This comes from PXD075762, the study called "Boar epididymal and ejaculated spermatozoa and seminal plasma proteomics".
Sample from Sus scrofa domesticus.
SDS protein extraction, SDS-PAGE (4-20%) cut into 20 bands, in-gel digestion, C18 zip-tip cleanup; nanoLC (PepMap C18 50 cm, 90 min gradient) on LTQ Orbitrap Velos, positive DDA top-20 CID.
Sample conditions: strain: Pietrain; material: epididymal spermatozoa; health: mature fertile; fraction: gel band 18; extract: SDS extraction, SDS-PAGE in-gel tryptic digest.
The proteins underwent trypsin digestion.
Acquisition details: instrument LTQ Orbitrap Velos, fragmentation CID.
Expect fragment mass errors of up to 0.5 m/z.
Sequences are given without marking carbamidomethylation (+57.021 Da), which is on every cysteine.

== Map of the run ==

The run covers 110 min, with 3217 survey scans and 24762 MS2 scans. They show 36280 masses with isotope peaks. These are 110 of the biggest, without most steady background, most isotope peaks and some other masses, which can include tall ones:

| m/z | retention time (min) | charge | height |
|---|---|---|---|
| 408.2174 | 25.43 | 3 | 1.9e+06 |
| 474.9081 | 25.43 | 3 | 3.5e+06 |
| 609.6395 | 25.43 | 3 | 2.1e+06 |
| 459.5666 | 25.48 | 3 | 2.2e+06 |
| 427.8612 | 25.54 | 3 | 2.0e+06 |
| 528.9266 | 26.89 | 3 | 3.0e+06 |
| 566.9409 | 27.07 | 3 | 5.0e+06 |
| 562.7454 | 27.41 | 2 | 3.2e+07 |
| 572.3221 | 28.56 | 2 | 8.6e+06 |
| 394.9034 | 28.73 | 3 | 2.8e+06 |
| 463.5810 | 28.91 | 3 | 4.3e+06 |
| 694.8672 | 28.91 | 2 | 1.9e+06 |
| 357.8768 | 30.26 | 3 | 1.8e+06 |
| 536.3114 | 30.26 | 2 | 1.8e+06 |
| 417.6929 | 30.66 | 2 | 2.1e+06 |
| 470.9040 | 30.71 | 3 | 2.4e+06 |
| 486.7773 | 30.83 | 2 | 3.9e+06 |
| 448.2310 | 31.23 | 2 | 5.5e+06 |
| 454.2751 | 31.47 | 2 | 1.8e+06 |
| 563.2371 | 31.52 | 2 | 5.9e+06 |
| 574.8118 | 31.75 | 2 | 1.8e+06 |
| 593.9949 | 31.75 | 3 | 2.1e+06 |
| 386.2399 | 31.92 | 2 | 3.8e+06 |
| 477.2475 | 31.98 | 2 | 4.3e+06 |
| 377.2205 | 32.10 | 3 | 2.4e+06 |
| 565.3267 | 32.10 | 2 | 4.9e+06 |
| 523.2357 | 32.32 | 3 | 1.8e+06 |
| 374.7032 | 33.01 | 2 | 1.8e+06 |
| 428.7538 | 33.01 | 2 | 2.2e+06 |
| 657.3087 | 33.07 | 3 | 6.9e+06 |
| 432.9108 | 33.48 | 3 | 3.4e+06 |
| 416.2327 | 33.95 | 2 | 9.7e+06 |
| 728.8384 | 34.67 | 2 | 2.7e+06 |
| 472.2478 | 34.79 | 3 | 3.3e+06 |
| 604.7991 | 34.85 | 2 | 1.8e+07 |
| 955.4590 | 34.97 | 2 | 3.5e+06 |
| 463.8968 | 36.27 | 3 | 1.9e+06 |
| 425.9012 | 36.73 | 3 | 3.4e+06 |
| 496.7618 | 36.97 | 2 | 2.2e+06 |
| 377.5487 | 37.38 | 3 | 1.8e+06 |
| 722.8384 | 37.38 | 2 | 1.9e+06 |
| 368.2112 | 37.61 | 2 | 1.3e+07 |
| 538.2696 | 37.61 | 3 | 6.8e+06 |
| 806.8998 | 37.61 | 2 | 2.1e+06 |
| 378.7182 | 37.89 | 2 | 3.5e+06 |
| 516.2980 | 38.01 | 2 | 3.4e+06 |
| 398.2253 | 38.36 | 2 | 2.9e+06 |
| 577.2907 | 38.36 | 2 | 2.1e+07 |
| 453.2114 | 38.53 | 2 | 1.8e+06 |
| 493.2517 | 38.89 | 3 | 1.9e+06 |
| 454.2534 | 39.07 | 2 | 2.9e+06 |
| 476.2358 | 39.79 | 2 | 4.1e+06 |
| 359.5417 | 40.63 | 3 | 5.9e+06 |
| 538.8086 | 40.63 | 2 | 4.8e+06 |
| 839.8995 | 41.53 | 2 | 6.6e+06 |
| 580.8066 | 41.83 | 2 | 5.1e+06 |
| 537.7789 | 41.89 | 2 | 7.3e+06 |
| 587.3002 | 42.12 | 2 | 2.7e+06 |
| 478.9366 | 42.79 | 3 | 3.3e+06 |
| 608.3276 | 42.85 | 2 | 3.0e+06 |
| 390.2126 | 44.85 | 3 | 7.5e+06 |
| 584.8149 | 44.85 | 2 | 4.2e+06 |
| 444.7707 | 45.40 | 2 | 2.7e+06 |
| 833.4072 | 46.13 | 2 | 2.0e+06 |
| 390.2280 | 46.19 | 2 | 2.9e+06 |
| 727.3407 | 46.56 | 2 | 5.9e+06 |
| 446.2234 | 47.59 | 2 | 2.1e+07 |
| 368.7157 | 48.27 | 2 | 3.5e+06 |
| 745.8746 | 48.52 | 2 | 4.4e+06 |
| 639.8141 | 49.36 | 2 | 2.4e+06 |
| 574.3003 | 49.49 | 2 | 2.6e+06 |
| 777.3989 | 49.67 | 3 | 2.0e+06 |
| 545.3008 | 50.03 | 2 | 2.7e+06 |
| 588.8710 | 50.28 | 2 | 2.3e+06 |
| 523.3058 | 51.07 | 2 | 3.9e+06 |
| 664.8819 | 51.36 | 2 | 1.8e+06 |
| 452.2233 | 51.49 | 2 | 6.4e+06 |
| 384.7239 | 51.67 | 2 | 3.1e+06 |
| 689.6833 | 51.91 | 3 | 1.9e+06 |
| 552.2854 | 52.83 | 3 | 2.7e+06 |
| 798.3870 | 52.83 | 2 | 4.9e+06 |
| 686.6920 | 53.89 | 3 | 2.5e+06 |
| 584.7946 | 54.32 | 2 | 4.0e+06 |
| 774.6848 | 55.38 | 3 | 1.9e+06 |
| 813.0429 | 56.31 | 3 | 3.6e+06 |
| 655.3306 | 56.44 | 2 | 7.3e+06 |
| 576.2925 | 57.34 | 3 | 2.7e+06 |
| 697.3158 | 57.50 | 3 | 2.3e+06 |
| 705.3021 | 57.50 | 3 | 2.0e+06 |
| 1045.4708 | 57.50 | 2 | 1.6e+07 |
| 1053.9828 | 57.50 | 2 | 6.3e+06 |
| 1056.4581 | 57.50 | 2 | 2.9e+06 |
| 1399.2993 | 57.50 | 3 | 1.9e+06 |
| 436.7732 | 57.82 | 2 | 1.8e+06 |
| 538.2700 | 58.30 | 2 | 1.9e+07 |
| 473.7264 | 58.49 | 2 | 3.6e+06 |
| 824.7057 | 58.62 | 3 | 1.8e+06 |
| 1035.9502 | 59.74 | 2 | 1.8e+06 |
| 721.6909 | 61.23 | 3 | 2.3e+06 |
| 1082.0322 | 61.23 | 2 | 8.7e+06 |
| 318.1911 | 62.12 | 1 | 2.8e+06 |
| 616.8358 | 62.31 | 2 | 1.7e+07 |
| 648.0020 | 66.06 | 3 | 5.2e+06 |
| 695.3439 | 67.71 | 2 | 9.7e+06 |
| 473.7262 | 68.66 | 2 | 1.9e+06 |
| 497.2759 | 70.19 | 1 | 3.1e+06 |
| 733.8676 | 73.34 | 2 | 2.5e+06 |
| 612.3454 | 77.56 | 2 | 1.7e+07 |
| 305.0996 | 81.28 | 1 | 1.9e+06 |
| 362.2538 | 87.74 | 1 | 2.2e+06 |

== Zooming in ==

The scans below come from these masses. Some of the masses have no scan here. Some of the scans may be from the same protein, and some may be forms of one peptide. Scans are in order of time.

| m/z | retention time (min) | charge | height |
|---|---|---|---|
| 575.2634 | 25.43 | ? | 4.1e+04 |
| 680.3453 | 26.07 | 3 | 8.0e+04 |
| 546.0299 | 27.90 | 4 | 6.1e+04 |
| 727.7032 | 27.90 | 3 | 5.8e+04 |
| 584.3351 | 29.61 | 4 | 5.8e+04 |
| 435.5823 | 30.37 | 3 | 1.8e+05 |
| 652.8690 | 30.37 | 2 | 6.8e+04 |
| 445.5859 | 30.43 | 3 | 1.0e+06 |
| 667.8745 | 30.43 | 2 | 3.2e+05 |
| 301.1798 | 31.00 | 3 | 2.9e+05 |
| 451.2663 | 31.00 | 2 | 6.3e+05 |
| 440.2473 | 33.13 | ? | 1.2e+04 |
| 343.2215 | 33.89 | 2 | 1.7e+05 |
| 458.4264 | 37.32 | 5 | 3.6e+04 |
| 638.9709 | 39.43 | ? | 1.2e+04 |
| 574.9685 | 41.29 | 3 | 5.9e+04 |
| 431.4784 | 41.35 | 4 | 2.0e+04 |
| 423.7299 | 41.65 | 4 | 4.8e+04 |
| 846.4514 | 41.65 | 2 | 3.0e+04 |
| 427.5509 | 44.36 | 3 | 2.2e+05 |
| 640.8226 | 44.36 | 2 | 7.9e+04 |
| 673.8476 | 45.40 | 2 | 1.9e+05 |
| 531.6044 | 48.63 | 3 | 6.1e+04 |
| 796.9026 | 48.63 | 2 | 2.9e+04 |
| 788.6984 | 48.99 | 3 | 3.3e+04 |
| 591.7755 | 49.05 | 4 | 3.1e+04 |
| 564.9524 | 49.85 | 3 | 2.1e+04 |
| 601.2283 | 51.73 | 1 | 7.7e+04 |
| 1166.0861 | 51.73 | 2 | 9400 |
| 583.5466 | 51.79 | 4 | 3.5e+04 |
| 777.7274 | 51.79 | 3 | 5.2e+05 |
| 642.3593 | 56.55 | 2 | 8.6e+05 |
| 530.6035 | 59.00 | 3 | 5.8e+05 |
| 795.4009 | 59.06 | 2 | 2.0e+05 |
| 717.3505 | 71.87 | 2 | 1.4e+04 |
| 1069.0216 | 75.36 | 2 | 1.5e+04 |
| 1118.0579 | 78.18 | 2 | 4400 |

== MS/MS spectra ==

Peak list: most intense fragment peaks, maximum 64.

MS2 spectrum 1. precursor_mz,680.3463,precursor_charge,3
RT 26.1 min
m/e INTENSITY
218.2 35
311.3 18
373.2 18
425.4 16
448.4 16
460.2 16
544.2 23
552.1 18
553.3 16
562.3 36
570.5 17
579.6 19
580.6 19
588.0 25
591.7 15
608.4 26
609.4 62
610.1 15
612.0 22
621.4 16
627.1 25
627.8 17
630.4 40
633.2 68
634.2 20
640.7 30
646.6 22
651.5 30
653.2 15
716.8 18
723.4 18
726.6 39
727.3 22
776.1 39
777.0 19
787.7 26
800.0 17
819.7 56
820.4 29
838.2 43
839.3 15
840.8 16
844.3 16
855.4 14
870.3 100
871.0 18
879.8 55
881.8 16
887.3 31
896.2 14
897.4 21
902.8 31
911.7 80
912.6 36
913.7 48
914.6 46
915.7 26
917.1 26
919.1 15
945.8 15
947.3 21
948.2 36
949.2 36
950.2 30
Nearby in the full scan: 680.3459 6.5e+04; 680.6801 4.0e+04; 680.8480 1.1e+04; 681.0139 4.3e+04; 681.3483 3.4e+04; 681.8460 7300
Top candidate: AAASTSVKPIFSRDM[Oxidation]NEAK
Reliability: almost certain
Identified fragments: y2 (218.2) | b7-H2O (570.5) | y5 (608.4) | y16(3+) (609.4) | y17(3+) (633.2) | b14(2+) (716.8) | y6 (723.4) | y12(2+) (726.6) | y13(2+) (776.1) | y14(2+) (819.7) | b16-H2O(2+) (838.2) | y15(2+) (870.3) | y7 (879.8) | b17(2+) (911.7) | y16(2+) (913.7) | b18(2+) (947.3)

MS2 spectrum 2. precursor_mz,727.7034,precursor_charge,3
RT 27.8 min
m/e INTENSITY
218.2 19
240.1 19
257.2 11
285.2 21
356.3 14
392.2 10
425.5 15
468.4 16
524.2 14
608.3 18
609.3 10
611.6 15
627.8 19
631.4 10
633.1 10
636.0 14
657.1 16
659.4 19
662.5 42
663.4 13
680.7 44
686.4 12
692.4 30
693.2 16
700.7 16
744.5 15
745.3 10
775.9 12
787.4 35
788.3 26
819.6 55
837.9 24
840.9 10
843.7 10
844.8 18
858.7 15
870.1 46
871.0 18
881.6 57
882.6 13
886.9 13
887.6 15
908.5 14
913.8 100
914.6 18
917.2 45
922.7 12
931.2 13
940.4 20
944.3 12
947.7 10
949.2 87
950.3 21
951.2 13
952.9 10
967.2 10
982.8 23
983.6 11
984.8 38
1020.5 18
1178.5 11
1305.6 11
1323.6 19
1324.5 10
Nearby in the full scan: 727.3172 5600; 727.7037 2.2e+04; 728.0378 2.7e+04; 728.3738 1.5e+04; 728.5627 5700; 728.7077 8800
Compared with scan 1, this peptide measures about 142.07 Da heavier. Shared peaks include scan 1's y2, y5, y13(2+), y14(2+), y15(2+), y16(2+) and y17(3+). Shifted by that mass, divided by the ion's charge: scan 1's b14(2+) to 787.4 (b16(2+) here), b17(2+) to 982.8 (b19(2+) here).
Top candidate: AAAAASTSVKPIFSRDM[Oxidation]NEAK
Reliability: almost certain
Identified fragments: y2 (218.2) | a4 (257.2) | b4 (285.2) | b5 (356.3) | y5 (608.3) | b8 (631.4) | y17(3+) (633.1) | y11(2+) (662.5) | y19(3+) (680.7) | y13(2+) (775.9) | b16(2+) (787.4) | y14(2+) (819.6) | y15(2+) (870.1) | y16(2+) (913.8) | y17(2+) (949.2) | b19(2+) (982.8) | y18(2+) (984.8) | y19(2+) (1020.5) | y11 (1323.6) | y11+i (1324.5)

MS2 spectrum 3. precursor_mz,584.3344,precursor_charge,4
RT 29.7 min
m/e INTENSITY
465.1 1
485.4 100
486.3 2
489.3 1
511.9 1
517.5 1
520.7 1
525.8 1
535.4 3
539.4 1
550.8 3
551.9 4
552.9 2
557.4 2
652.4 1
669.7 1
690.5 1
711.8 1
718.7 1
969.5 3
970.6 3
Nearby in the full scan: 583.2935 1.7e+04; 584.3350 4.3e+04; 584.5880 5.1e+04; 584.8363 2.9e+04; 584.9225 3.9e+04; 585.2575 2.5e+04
Top candidate: none found

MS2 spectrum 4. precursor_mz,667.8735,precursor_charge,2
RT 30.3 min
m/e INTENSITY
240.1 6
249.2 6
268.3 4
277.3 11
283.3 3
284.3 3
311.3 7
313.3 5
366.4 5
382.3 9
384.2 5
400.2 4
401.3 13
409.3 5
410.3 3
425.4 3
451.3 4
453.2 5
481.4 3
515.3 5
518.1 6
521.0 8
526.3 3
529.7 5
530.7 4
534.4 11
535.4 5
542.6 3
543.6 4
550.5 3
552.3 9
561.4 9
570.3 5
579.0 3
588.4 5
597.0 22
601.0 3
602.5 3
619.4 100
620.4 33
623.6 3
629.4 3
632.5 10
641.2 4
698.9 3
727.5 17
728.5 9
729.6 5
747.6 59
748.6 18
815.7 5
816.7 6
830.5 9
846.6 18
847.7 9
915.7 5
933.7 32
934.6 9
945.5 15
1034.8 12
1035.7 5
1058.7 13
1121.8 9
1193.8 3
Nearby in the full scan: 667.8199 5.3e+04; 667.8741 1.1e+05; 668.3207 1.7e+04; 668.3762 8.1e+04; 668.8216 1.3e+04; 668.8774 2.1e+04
Top candidate: AAASTSVKPIFSR
Reliability: almost certain
Identified fragments: b4-H2O (283.3) | b4-NH3 (284.3) | b5-H2O (384.2) | y3 (409.3) | y9(2+) (518.1) | y10(2+) (561.4) | b7-H2O (570.3) | b7 (588.4) | y11(2+) (597.0) | y5-NH3 (602.5) | y5 (619.4) | y5+i (620.4) | y12(2+) (632.5) | y6 (747.6) | y6+i (748.6) | y7 (846.6) | y7+i (847.7) | y8-H2O (915.7) | y8 (933.7) | y8+i (934.6) | y9 (1034.8) | y9+i (1035.7) | y10 (1121.8)

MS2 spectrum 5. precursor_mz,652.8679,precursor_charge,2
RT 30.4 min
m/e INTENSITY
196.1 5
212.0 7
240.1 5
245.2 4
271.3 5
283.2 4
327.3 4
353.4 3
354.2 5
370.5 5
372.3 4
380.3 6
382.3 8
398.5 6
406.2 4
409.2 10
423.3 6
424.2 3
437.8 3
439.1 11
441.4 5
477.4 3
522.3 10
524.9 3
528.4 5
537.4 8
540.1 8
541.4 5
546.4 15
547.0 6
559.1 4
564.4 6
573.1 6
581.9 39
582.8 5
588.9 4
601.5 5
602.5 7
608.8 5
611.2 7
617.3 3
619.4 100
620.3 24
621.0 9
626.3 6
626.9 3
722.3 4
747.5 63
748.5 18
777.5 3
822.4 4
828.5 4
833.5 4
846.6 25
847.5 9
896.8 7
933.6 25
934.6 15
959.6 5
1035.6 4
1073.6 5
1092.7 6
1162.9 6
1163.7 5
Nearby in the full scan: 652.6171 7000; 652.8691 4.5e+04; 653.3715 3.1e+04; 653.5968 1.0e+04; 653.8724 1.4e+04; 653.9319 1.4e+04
Top candidate: AAAGTSVKPIFSR
Reliability: almost certain
Identified fragments: b3-H2O (196.1) | y2-NH3 (245.2) | b4 (271.3) | b5-H2O (354.2) | b5 (372.3) | y3 (409.2) | y4 (522.3) | y10-H2O(2+) (537.4) | y10(2+) (546.4) | y11(2+) (581.9) | y5-H2O (601.5) | y12(2+) (617.3) | y5 (619.4) | y5+i (620.3) | y6 (747.5) | y6+i (748.5) | y7-H2O (828.5) | y7 (846.6) | y7+i (847.5) | y8 (933.6) | y8+i (934.6) | y10-H2O (1073.6)

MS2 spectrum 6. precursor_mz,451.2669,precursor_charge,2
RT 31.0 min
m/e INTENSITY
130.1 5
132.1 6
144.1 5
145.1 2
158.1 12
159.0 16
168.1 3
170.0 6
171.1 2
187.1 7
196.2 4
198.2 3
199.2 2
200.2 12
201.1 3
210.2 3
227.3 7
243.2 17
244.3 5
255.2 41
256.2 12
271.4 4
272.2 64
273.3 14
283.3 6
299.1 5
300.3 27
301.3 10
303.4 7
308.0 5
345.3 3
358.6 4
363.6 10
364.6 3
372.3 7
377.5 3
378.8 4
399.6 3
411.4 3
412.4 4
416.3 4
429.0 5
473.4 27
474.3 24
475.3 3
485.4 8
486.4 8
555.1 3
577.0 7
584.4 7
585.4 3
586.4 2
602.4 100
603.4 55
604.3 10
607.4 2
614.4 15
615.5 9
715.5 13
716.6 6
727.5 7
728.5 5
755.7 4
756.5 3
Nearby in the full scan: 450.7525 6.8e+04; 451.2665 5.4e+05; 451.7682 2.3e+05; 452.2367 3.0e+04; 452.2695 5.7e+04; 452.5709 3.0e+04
Top candidate: WLEGIRK
Reliability: almost certain
Identified fragments: a2 (272.2) | b2 (300.3) | y2 (303.4) | b3-H2O (411.4) | y3 (416.3) | y4 (473.4) | b4 (486.4) | y5-H2O (584.4) | y5 (602.4) | y6 (715.5) | y6+i (716.6)

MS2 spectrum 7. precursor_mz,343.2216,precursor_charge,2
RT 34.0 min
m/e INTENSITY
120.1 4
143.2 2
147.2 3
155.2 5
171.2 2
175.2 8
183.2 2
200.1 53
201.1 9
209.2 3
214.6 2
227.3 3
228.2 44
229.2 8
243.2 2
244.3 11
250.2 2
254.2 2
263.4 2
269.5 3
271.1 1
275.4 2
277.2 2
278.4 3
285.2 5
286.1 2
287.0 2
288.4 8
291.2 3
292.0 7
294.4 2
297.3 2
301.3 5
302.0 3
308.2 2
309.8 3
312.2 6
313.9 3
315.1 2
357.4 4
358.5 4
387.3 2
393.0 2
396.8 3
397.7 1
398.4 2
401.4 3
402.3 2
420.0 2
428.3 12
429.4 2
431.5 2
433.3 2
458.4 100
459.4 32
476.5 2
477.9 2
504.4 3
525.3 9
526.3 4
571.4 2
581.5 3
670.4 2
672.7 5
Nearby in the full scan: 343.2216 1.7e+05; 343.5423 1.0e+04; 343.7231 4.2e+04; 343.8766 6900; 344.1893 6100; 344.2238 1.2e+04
Top candidate: AAAALLR
Reliability: about even
Competing matches: LGGGLIR [less likely]
The evidence is split between these peptides.
Identified fragments, assuming the first: y1 (175.2) | b4 (285.2) | y2 (288.4) | b5 (398.4) | y3 (401.4) | y5-H2O (525.3)

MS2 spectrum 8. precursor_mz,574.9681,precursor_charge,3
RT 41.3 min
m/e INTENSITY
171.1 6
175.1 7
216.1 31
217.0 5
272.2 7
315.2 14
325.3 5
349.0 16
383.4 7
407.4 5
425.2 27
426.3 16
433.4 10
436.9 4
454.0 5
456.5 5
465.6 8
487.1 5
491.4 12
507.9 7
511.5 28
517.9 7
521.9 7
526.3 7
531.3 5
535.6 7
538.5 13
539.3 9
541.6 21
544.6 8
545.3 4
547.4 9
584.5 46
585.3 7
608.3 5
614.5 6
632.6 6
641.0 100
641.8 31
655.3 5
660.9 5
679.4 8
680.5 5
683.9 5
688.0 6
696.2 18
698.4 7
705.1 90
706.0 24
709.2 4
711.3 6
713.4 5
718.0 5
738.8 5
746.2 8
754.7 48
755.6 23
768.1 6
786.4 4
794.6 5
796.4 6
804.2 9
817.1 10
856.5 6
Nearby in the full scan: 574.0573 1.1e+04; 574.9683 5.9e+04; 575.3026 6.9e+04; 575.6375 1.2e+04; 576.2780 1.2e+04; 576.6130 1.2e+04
Top candidate: TNVKLWGIDRDSYR
Reliability: almost certain
Identified fragments: y1 (175.1) | b2 (216.1) | b3 (315.2) | y5(2+) (349.0) | y3 (425.2) | y8(2+) (491.4) | b5-H2O (538.5) | y13(3+) (541.6) | y9(2+) (584.5) | y10(2+) (641.0) | y5-NH3 (679.4) | y5-NH3+i (680.5) | y5 (696.2) | y11(2+) (705.1) | y12(2+) (754.7)

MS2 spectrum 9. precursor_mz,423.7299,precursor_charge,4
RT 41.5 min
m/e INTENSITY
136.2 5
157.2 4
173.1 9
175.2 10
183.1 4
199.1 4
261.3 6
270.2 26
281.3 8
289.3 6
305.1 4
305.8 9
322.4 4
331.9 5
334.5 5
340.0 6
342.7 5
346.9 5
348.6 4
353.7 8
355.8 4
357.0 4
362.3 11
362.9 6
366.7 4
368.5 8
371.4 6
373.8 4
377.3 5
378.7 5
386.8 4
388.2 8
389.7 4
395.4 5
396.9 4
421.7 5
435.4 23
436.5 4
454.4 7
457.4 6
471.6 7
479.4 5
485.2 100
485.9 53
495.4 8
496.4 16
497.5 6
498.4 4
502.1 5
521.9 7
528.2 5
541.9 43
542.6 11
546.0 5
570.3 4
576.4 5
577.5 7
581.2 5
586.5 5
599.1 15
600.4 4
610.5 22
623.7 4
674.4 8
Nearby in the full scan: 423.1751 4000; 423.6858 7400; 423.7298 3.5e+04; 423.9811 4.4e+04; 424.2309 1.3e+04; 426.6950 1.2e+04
Top candidate: RLPENLYNDRVFR
Reliability: almost certain
Identified fragments: immonium Y (136.2) | y1 (175.2) | b2 (270.2) | b5(2+) (305.8) | b6(2+) (362.3) | y7(2+) (485.2) | b4 (496.4) | b4+i (497.5) | y8(2+) (541.9) | y4 (577.5) | y9(2+) (599.1) | b5 (610.5) | y5-H2O (674.4)

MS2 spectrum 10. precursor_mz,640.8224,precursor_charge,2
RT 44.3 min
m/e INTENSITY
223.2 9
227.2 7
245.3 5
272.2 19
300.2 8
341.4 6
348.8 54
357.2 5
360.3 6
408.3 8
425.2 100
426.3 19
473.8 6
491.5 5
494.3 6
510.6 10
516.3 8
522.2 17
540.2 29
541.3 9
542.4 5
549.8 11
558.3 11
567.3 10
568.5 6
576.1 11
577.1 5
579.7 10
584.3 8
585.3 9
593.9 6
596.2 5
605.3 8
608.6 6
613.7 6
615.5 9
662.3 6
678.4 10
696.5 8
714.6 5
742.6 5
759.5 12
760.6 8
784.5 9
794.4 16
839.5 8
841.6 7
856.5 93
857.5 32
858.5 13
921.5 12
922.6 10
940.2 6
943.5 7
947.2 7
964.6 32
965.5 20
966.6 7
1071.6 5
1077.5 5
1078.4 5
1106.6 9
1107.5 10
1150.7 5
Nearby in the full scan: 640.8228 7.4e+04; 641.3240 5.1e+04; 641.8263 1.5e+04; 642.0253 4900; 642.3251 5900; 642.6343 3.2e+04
Relative to scan 8, the neutral mass is about 442.25 Da lighter. Recurring here: scan 8's y3, y5, y5(2+) and y9(2+).
Top candidate: LWGIDRDSYR
Reliability: almost certain
Identified fragments: a2 (272.2) | b2 (300.2) | y5(2+) (348.8) | b3 (357.2) | y3-NH3 (408.3) | y3 (425.2) | y3+i (426.3) | y4-H2O (522.2) | y4 (540.2) | y4+i (541.3) | b5-H2O (567.3) | y9(2+) (584.3) | b5 (585.3) | y5-H2O (678.4) | y5 (696.5) | y6-NH3 (794.4) | b7-NH3 (839.5) | b7 (856.5) | b7+i (857.5) | b8 (943.5) | y8-NH3 (964.6) | y8-NH3+i (965.5) | b9 (1106.6)

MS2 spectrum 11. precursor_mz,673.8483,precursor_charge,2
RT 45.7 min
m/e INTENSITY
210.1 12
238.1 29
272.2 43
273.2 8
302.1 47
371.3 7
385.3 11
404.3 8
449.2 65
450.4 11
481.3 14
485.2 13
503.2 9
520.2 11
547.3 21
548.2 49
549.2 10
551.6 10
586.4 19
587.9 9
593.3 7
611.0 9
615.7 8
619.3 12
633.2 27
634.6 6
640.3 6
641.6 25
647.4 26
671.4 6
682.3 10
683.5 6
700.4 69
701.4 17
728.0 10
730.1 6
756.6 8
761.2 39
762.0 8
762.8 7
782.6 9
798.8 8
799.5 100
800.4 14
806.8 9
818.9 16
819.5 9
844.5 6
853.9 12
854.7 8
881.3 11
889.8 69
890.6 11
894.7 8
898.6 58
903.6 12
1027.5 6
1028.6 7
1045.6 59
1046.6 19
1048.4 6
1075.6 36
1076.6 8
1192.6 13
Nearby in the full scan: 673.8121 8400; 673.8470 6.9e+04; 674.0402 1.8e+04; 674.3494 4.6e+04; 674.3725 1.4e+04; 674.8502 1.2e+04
Top candidate: NKDVAAEAVTGSGK
Reliability: less likely
Identified fragments: y5 (449.2) | y6 (548.2) | y6+i (549.2) | y7 (619.3) | b8 (799.5) | b8+i (800.4) | y9 (819.5) | b9-NH3 (881.3) | b9 (898.6) | a11 (1028.6)

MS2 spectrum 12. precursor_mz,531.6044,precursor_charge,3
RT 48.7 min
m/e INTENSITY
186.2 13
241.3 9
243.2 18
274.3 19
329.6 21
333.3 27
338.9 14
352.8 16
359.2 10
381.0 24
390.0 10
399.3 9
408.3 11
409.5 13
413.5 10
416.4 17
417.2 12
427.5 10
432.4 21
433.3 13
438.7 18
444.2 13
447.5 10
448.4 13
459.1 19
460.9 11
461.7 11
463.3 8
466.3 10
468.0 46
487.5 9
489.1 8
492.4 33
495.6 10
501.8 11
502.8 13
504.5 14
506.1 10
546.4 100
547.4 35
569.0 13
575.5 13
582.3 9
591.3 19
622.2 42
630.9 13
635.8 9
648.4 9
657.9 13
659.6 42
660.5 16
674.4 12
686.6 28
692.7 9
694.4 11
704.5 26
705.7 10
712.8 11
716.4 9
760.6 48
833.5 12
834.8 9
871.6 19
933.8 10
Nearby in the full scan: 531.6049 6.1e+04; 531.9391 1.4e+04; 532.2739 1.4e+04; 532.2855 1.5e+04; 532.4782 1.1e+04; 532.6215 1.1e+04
Top candidate: GKM[Oxidation]ELEETINVWK
Reliability: almost certain
Identified fragments: b2 (186.2) | y2 or b3 (333.3) | b6(2+) (352.8) | y6(2+) (381.0) | y3 (432.4) | b8(2+) (468.0) | y4 (546.4) | y4+i (547.4) | y10(2+) or b11(2+) (630.9) | y5 (659.6) | y5+i (660.5) | b6 or y11(2+) (704.5) | y6 (760.6) | b7 (833.5)

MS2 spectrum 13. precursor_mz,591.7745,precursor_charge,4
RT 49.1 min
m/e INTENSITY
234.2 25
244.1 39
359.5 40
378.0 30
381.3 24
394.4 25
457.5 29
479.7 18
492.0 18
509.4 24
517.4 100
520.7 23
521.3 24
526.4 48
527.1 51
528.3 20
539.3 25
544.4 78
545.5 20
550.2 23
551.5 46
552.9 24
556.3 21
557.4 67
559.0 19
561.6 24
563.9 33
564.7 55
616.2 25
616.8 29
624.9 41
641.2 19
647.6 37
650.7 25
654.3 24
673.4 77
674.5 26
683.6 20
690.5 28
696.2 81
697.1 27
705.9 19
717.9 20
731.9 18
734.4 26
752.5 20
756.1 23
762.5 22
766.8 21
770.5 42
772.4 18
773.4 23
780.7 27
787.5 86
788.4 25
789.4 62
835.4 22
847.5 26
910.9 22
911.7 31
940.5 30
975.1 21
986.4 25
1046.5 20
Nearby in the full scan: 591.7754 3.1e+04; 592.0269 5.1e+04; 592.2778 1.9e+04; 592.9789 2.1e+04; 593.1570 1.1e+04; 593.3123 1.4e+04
Top candidate: IADAHRGPAQVDCWNEYFSK
Reliability: almost certain
Identified fragments: y2 (234.2) | y3 (381.3) | y6(2+) (394.4) | b10(2+) (509.4) | y4 (544.4) | y4+i (545.5) | b11(2+) (559.0) | b15(3+) (564.7) | y9(2+) (624.9) | y5 (673.4) | b13(2+) (696.2) | y6 (787.5) | y6+i (788.4) | b14(2+) (789.4) | b16(2+) (910.9)

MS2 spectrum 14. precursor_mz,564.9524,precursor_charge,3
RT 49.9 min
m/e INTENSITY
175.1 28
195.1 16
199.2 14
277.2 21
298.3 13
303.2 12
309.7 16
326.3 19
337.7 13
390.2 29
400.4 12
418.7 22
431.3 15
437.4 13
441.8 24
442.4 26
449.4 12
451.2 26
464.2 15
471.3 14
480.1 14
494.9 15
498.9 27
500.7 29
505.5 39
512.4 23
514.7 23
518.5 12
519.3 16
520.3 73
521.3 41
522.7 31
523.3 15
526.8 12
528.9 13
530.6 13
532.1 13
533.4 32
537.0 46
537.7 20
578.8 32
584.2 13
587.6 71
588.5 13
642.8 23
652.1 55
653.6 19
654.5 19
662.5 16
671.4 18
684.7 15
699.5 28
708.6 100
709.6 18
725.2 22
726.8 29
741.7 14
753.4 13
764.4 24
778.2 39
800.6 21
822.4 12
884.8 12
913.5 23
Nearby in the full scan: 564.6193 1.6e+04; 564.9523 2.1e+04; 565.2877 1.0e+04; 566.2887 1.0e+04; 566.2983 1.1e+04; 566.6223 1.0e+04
Top candidate: M[Oxidation]ELEETINVWKQR at M+1
Reliability: almost certain
Identified fragments: y1 (175.1) | b2 (277.2) | y2 (303.2) | b3 (390.2) | y3 (431.3) | b4 (519.3) | y8(2+) (522.7) | y9(2+) (587.6) | y10(2+) (652.1) | y11(2+) (708.6)

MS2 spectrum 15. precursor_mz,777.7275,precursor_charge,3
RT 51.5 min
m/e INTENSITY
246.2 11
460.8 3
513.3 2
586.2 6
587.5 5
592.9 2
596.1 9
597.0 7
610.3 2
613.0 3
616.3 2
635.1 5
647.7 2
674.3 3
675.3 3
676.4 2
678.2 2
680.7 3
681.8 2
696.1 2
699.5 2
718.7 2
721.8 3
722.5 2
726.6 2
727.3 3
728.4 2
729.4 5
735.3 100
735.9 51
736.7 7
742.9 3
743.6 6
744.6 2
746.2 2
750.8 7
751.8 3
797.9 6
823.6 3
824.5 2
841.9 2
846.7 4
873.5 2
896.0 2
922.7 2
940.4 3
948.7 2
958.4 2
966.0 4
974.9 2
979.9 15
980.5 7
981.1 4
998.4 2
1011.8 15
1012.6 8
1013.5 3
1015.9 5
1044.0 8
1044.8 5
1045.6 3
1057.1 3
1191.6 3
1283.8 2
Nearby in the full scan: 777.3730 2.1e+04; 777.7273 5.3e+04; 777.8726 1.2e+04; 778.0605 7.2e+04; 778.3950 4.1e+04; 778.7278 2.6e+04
Top candidate: [Acetyl]-TM[Oxidation]M[Oxidation]SGRPGRVPLQFLPNEAR
Reliability: highly likely
Identified fragments: y2 (246.2) | y5 (586.2) | y10(2+) (592.9) | y6 (699.5) | b13-NH3(2+) (735.3) | b13(2+) (743.6) | b18(2+) (1044.0) | y11 (1283.8)

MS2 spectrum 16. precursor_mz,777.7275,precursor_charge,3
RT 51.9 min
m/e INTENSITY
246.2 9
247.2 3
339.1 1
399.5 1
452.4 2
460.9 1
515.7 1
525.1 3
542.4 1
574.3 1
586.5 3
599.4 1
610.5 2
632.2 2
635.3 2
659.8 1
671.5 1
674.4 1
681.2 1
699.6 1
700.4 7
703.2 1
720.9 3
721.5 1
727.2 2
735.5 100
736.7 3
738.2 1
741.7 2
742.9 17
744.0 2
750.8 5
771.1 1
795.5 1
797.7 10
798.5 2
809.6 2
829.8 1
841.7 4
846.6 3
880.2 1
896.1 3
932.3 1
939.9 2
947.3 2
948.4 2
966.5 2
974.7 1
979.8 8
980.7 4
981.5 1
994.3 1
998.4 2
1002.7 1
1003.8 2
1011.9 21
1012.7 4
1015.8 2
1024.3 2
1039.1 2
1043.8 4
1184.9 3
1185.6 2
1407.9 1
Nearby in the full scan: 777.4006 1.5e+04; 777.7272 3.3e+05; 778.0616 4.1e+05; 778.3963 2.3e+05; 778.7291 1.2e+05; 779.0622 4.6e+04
Same precursor as scan 15 and at about the same time. Recurring here: scan 15's b18(2+), y2 and y5.
Top candidate: [Acetyl]-TM[Oxidation]M[Oxidation]SGRPGRVPLQFLPNEAR
Reliability: almost certain
Identified fragments: y2 (246.2) | y5 (586.5) | y12(2+) (720.9) | b13(2+) (742.9) | y14(2+) (797.7) | y7 (846.6) | b18(2+) (1043.8) | y10 (1184.9)

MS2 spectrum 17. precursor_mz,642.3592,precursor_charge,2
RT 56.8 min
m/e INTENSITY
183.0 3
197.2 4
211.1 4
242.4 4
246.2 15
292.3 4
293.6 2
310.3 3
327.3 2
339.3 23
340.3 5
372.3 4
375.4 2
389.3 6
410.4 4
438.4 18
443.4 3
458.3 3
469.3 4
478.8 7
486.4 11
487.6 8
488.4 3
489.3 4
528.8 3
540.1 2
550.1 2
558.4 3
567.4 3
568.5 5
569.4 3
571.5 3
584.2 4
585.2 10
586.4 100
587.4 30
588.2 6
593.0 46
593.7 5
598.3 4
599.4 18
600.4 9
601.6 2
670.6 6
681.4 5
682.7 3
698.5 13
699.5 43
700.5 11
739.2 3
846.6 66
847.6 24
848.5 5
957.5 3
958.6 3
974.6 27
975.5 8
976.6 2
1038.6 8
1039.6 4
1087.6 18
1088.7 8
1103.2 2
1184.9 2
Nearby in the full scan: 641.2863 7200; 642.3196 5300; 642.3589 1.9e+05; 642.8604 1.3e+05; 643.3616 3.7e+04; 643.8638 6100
Against scan 15, this peptide measures about 1047.46 Da lighter. Recurring here: that scan's y2, y5, y6 and y10(2+).
Top candidate: VPLQFLPNEAR
Reliability: almost certain
Identified fragments: b2 (197.2) | y2 (246.2) | b3-H2O (292.3) | b3 (310.3) | a4 (410.4) | b4 (438.4) | y4 (489.3) | b5-H2O (567.4) | y5 (586.4) | y5+i (587.4) | y10(2+) (593.0) | b6 (698.5) | y6 (699.5) | y6+i (700.5) | y7 (846.6) | y7+i (847.6) | y8-NH3 (957.5) | y8 (974.6) | y8+i (975.5) | b9 (1038.6) | b9+i (1039.6) | y9 (1087.6) | y9+i (1088.7)

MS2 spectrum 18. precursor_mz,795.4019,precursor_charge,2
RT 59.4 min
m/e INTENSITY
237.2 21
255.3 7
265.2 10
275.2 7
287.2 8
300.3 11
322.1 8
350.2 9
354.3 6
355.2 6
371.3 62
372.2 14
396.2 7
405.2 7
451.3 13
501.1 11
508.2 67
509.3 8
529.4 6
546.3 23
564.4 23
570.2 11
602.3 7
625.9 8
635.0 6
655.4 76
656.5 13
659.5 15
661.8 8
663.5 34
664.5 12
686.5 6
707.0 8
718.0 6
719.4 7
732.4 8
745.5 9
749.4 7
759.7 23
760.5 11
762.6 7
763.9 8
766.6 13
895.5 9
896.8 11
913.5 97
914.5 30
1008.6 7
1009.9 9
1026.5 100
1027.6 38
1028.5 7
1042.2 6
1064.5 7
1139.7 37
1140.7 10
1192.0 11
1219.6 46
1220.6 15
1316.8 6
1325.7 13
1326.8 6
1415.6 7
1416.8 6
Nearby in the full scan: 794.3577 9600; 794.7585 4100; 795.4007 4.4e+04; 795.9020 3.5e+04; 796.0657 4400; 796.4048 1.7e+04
Top candidate: TYGEILEEFHPVR
Reliability: almost certain
Identified fragments: a2 (237.2) | b2 (265.2) | b3 (322.1) | y3-NH3 (354.3) | y3 (371.3) | y3+i (372.2) | b4 (451.3) | y4 (508.2) | y4+i (509.3) | b5-H2O (546.3) | b5 (564.4) | y10-H2O(2+) (625.9) | y10(2+) (635.0) | y5 (655.4) | y5+i (656.5) | y11(2+) (663.5) | y7-H2O (895.5) | y7 (913.5) | y7+i (914.5) | y8-H2O (1008.6) | y8 (1026.5) | y8+i (1027.6) | b9-H2O (1064.5) | y9 (1139.7) | y9+i (1140.7) | b10 (1219.6) | b10+i (1220.6) | b11 (1316.8) | y11 (1325.7) | y11+i (1326.8) | b12 (1415.6) | b12+i (1416.8)

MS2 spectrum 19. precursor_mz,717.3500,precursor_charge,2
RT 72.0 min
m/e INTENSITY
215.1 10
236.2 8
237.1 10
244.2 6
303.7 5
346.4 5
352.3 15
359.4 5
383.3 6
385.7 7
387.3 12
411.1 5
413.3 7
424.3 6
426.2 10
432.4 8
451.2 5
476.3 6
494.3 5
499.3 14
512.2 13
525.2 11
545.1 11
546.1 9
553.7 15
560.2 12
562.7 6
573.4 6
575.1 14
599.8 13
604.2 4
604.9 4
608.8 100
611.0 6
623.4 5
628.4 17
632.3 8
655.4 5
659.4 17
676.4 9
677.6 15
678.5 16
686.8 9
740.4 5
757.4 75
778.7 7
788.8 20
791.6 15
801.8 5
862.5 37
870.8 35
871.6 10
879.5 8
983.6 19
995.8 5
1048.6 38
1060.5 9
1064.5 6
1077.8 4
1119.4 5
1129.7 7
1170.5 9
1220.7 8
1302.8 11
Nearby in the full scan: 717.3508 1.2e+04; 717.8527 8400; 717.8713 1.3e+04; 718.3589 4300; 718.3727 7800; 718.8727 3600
Relative to scan 18, the neutral mass is about 156.10 Da lighter. Recurring here: scan 18's b4. Moved by the same mass: scan 18's y3 to 215.1 (y2 here), y4 to 352.3 (y3 here), y5 to 499.3 (y4 here), y7 to 757.4 (y6 here), y9 to 983.6 (y8 here).
Top candidate: TYGEILEEFHPV
Reliability: almost certain
Identified fragments: y2 (215.1) | a2 (237.1) | y3 (352.3) | b4 (451.2) | y4 (499.3) | y5 (628.4) | b6-H2O (659.4) | y6 (757.4) | y8 (983.6) | b9-H2O (1064.5)

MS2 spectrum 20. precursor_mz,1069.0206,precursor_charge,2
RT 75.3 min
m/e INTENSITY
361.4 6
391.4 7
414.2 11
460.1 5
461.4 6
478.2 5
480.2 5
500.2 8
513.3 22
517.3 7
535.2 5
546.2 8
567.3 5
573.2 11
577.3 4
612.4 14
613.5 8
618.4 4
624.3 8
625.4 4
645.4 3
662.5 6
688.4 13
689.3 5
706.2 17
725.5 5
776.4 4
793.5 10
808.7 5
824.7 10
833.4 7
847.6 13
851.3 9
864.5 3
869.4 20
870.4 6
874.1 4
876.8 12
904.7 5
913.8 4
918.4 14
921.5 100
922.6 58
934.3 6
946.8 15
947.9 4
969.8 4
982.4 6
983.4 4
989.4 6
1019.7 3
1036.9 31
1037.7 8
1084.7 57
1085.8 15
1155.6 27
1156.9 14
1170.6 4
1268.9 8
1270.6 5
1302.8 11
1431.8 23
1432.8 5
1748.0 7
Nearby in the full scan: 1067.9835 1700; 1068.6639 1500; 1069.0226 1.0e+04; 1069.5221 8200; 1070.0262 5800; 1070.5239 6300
Top candidate: [Acetyl]-M[Oxidation]NSSLDYLAYPVIVSNHR
Reliability: almost certain
Identified fragments: b4-H2O (460.1) | b4 (478.2) | y4 (513.3) | b5-H2O (573.2) | y5 (612.4) | b6-H2O (688.4) | b6 (706.2) | y6 (725.5) | y7 (824.7) | b7-H2O (851.3) | b7 (869.4) | b7+i (870.4) | y15(2+) (874.1) | y8 (921.5) | y8+i (922.6) | b8 (982.4) | b8+i (983.4) | y9 (1084.7) | y9+i (1085.8) | y10 (1155.6) | y11 (1268.9) | y12 (1431.8) | y12+i (1432.8)

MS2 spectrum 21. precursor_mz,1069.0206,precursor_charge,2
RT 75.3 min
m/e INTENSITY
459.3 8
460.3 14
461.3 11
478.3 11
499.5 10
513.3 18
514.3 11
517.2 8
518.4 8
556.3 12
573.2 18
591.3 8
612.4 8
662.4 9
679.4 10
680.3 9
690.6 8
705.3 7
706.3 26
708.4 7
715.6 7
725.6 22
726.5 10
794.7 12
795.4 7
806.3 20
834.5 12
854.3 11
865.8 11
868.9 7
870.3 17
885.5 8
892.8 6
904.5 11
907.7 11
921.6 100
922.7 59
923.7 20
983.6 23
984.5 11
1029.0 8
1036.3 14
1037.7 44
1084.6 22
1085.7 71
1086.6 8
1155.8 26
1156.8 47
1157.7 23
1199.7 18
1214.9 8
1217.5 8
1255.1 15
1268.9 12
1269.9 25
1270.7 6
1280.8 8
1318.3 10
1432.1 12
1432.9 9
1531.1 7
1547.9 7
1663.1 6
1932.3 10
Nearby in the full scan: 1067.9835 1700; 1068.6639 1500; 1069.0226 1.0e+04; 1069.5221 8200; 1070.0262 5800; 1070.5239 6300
Same precursor as scan 20 and at about the same time. Shared peaks include that scan's y4, y5, y6, y8, y9, y10, y11 and y12.
Top candidate: [Acetyl]-M[Oxidation]NSSLDYLAYPVIVSNHR
Reliability: almost certain
Identified fragments: b4-H2O (460.3) | b4 (478.3) | y4 (513.3) | b5-H2O (573.2) | b5 (591.3) | y5 (612.4) | b6 (706.3) | y6-NH3 (708.4) | y6 (725.6) | y6+i (726.5) | y8-NH3 (904.5) | y8 (921.6) | y8+i (922.7) | y9 (1084.6) | y10 (1155.8) | b10-NH3 (1199.7) | y11 (1268.9) | y12 (1432.1)

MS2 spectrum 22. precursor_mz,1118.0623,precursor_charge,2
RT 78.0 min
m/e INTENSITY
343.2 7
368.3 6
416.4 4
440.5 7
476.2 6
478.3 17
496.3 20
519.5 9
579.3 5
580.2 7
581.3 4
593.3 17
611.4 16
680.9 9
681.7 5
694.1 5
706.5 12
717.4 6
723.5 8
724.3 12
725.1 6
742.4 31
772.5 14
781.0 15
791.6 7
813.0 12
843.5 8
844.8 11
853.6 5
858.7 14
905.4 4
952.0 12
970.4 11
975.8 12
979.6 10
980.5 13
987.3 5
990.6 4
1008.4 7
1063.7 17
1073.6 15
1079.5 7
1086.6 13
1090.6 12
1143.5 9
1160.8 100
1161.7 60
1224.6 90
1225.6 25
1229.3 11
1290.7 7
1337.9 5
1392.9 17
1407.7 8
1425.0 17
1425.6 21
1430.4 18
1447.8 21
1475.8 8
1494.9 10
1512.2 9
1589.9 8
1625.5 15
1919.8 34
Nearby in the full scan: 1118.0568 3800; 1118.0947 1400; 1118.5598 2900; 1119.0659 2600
Top candidate: [Gln->pyro-Glu]-QLGLTDLSSLPM[Oxidation]HTYYVAAR
Reliability: almost certain
Identified fragments: y4 (416.4) | b5-H2O (478.3) | b5 (496.3) | y5 (579.3) | b6-H2O (593.3) | b6 (611.4) | b7-H2O (706.5) | b7 (724.3) | y6 (742.4) | y14(2+) (813.0) | y7 (843.5) | y8 (980.5) | b11-H2O (1090.6) | y10 (1224.6) | y10+i (1225.6) | y12-NH3 (1407.7) | b14-H2O (1475.8)

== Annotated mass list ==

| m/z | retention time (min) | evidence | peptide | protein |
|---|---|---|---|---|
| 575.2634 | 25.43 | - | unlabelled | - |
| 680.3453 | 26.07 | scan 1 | AAASTSVKPIFSRDM[Oxidation]NEAK | NADH dehydrogenase [ubiquinone] 1 alpha subcomplex subunit 6 (A0A8D0MQT0) |
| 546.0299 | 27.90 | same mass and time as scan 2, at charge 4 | AAAAASTSVKPIFSRDM[Oxidation]NEAK | NADH dehydrogenase [ubiquinone] 1 alpha subcomplex subunit 6 (A0A8D0MQT0) |
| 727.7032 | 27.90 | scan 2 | AAAAASTSVKPIFSRDM[Oxidation]NEAK | NADH dehydrogenase [ubiquinone] 1 alpha subcomplex subunit 6 (A0A8D0MQT0) |
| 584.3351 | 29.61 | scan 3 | unlabelled | - |
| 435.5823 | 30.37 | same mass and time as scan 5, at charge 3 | AAAGTSVKPIFSR | a variant or close relative of NADH dehydrogenase [ubiquinone] 1 alpha subcomplex subunit 6 (A0A8D0MQT0) |
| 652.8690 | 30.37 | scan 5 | AAAGTSVKPIFSR | a variant or close relative of NADH dehydrogenase [ubiquinone] 1 alpha subcomplex subunit 6 (A0A8D0MQT0) |
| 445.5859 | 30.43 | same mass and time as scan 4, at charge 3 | AAASTSVKPIFSR | NADH dehydrogenase [ubiquinone] 1 alpha subcomplex subunit 6 (A0A8D0MQT0) |
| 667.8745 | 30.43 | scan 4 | AAASTSVKPIFSR | NADH dehydrogenase [ubiquinone] 1 alpha subcomplex subunit 6 (A0A8D0MQT0) |
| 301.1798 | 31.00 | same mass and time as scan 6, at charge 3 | WLEGIRK | UQCRB |
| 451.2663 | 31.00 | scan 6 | WLEGIRK | UQCRB |
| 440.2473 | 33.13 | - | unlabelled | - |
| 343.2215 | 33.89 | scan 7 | AAAALLR (only a guess) | - |
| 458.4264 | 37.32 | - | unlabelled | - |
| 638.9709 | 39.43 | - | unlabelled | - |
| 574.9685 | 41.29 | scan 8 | TNVKLWGIDRDSYR | a variant or close relative of PRKAR1A |
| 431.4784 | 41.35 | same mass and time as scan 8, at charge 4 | TNVKLWGIDRDSYR | a variant or close relative of PRKAR1A |
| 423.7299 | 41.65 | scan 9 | RLPENLYNDRVFR | UQCRB |
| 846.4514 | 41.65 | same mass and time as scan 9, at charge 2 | RLPENLYNDRVFR | UQCRB |
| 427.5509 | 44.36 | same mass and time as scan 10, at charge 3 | LWGIDRDSYR | a variant or close relative of PRKAR1A |
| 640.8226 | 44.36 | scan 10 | LWGIDRDSYR | a variant or close relative of PRKAR1A |
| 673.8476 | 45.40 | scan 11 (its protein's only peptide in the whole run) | NKDVAAEAVTGSGK (only a guess) | ATP-dependent RNA helicase (A0A8D2C4K2), if the peptide is right (rests on one peptide) |
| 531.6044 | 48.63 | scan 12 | GKM[Oxidation]ELEETINVWK | NADH dehydrogenase [ubiquinone] 1 alpha subcomplex subunit 6 (A0A8D0MQT0) |
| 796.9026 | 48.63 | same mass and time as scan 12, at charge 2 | GKM[Oxidation]ELEETINVWK | NADH dehydrogenase [ubiquinone] 1 alpha subcomplex subunit 6 (A0A8D0MQT0) |
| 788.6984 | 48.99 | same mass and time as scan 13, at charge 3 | IADAHRGPAQVDCWNEYFSK | CFAP97 domain containing 1 (A0A8D1CGG7) |
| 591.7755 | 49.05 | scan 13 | IADAHRGPAQVDCWNEYFSK | CFAP97 domain containing 1 (A0A8D1CGG7) |
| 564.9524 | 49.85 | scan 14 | M[Oxidation]ELEETINVWKQR at M+1 | NADH dehydrogenase [ubiquinone] 1 alpha subcomplex subunit 6 (A0A8D0MQT0) |
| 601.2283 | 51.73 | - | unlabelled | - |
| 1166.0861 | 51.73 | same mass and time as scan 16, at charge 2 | [Acetyl]-TM[Oxidation]M[Oxidation]SGRPGRVPLQFLPNEAR | NDUFC2 |
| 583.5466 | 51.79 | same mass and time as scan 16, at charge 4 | [Acetyl]-TM[Oxidation]M[Oxidation]SGRPGRVPLQFLPNEAR | NDUFC2 |
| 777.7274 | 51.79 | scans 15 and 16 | [Acetyl]-TM[Oxidation]M[Oxidation]SGRPGRVPLQFLPNEAR | NDUFC2 |
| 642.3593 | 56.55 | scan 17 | VPLQFLPNEAR | NDUFC2 |
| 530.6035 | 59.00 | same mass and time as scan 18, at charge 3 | TYGEILEEFHPVR | NDUFC2 |
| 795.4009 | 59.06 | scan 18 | TYGEILEEFHPVR | NDUFC2 |
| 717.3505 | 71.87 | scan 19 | TYGEILEEFHPV | NDUFC2 |
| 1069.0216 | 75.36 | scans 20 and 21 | [Acetyl]-M[Oxidation]NSSLDYLAYPVIVSNHR | CFAP97 domain containing 1 (A0A8D1CGG7) |
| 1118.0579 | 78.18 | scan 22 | [Gln->pyro-Glu]-QLGLTDLSSLPM[Oxidation]HTYYVAAR | Polycystin family receptor for egg jelly (A0A8D0Z542) |

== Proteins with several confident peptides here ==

- Scans 1, 2, 4, 5, 12 and 14: 6 peptides of NADH dehydrogenase [ubiquinone] 1 alpha subcomplex subunit 6 (A0A8D0MQT0) or of its close relatives.
- Scans 6 and 9: 2 peptides of Cytochrome b-c1 complex subunit 7 (UQCRB, A0A4X1U2M7). These scans cover residues 13-19 and 50-62 of its 111 residues.
- Scans 8 and 10: 2 peptides of cAMP-dependent protein kinase type I-alpha regulatory subunit (PRKAR1A, P07802) or of its close relatives.
- Scans 13, 20 and 21: 2 peptides of CFAP97 domain containing 1 (A0A8D1CGG7). These scans cover residues 1-18 and 85-104 of its 164 residues.
- Scans 15, 16, 17, 18 and 19: 4 peptides of NADH dehydrogenase [ubiquinone] 1 subunit C2 (NDUFC2, A0A4X1UCN9). These scans cover residues 2-21 and 110-122 of its 122 residues.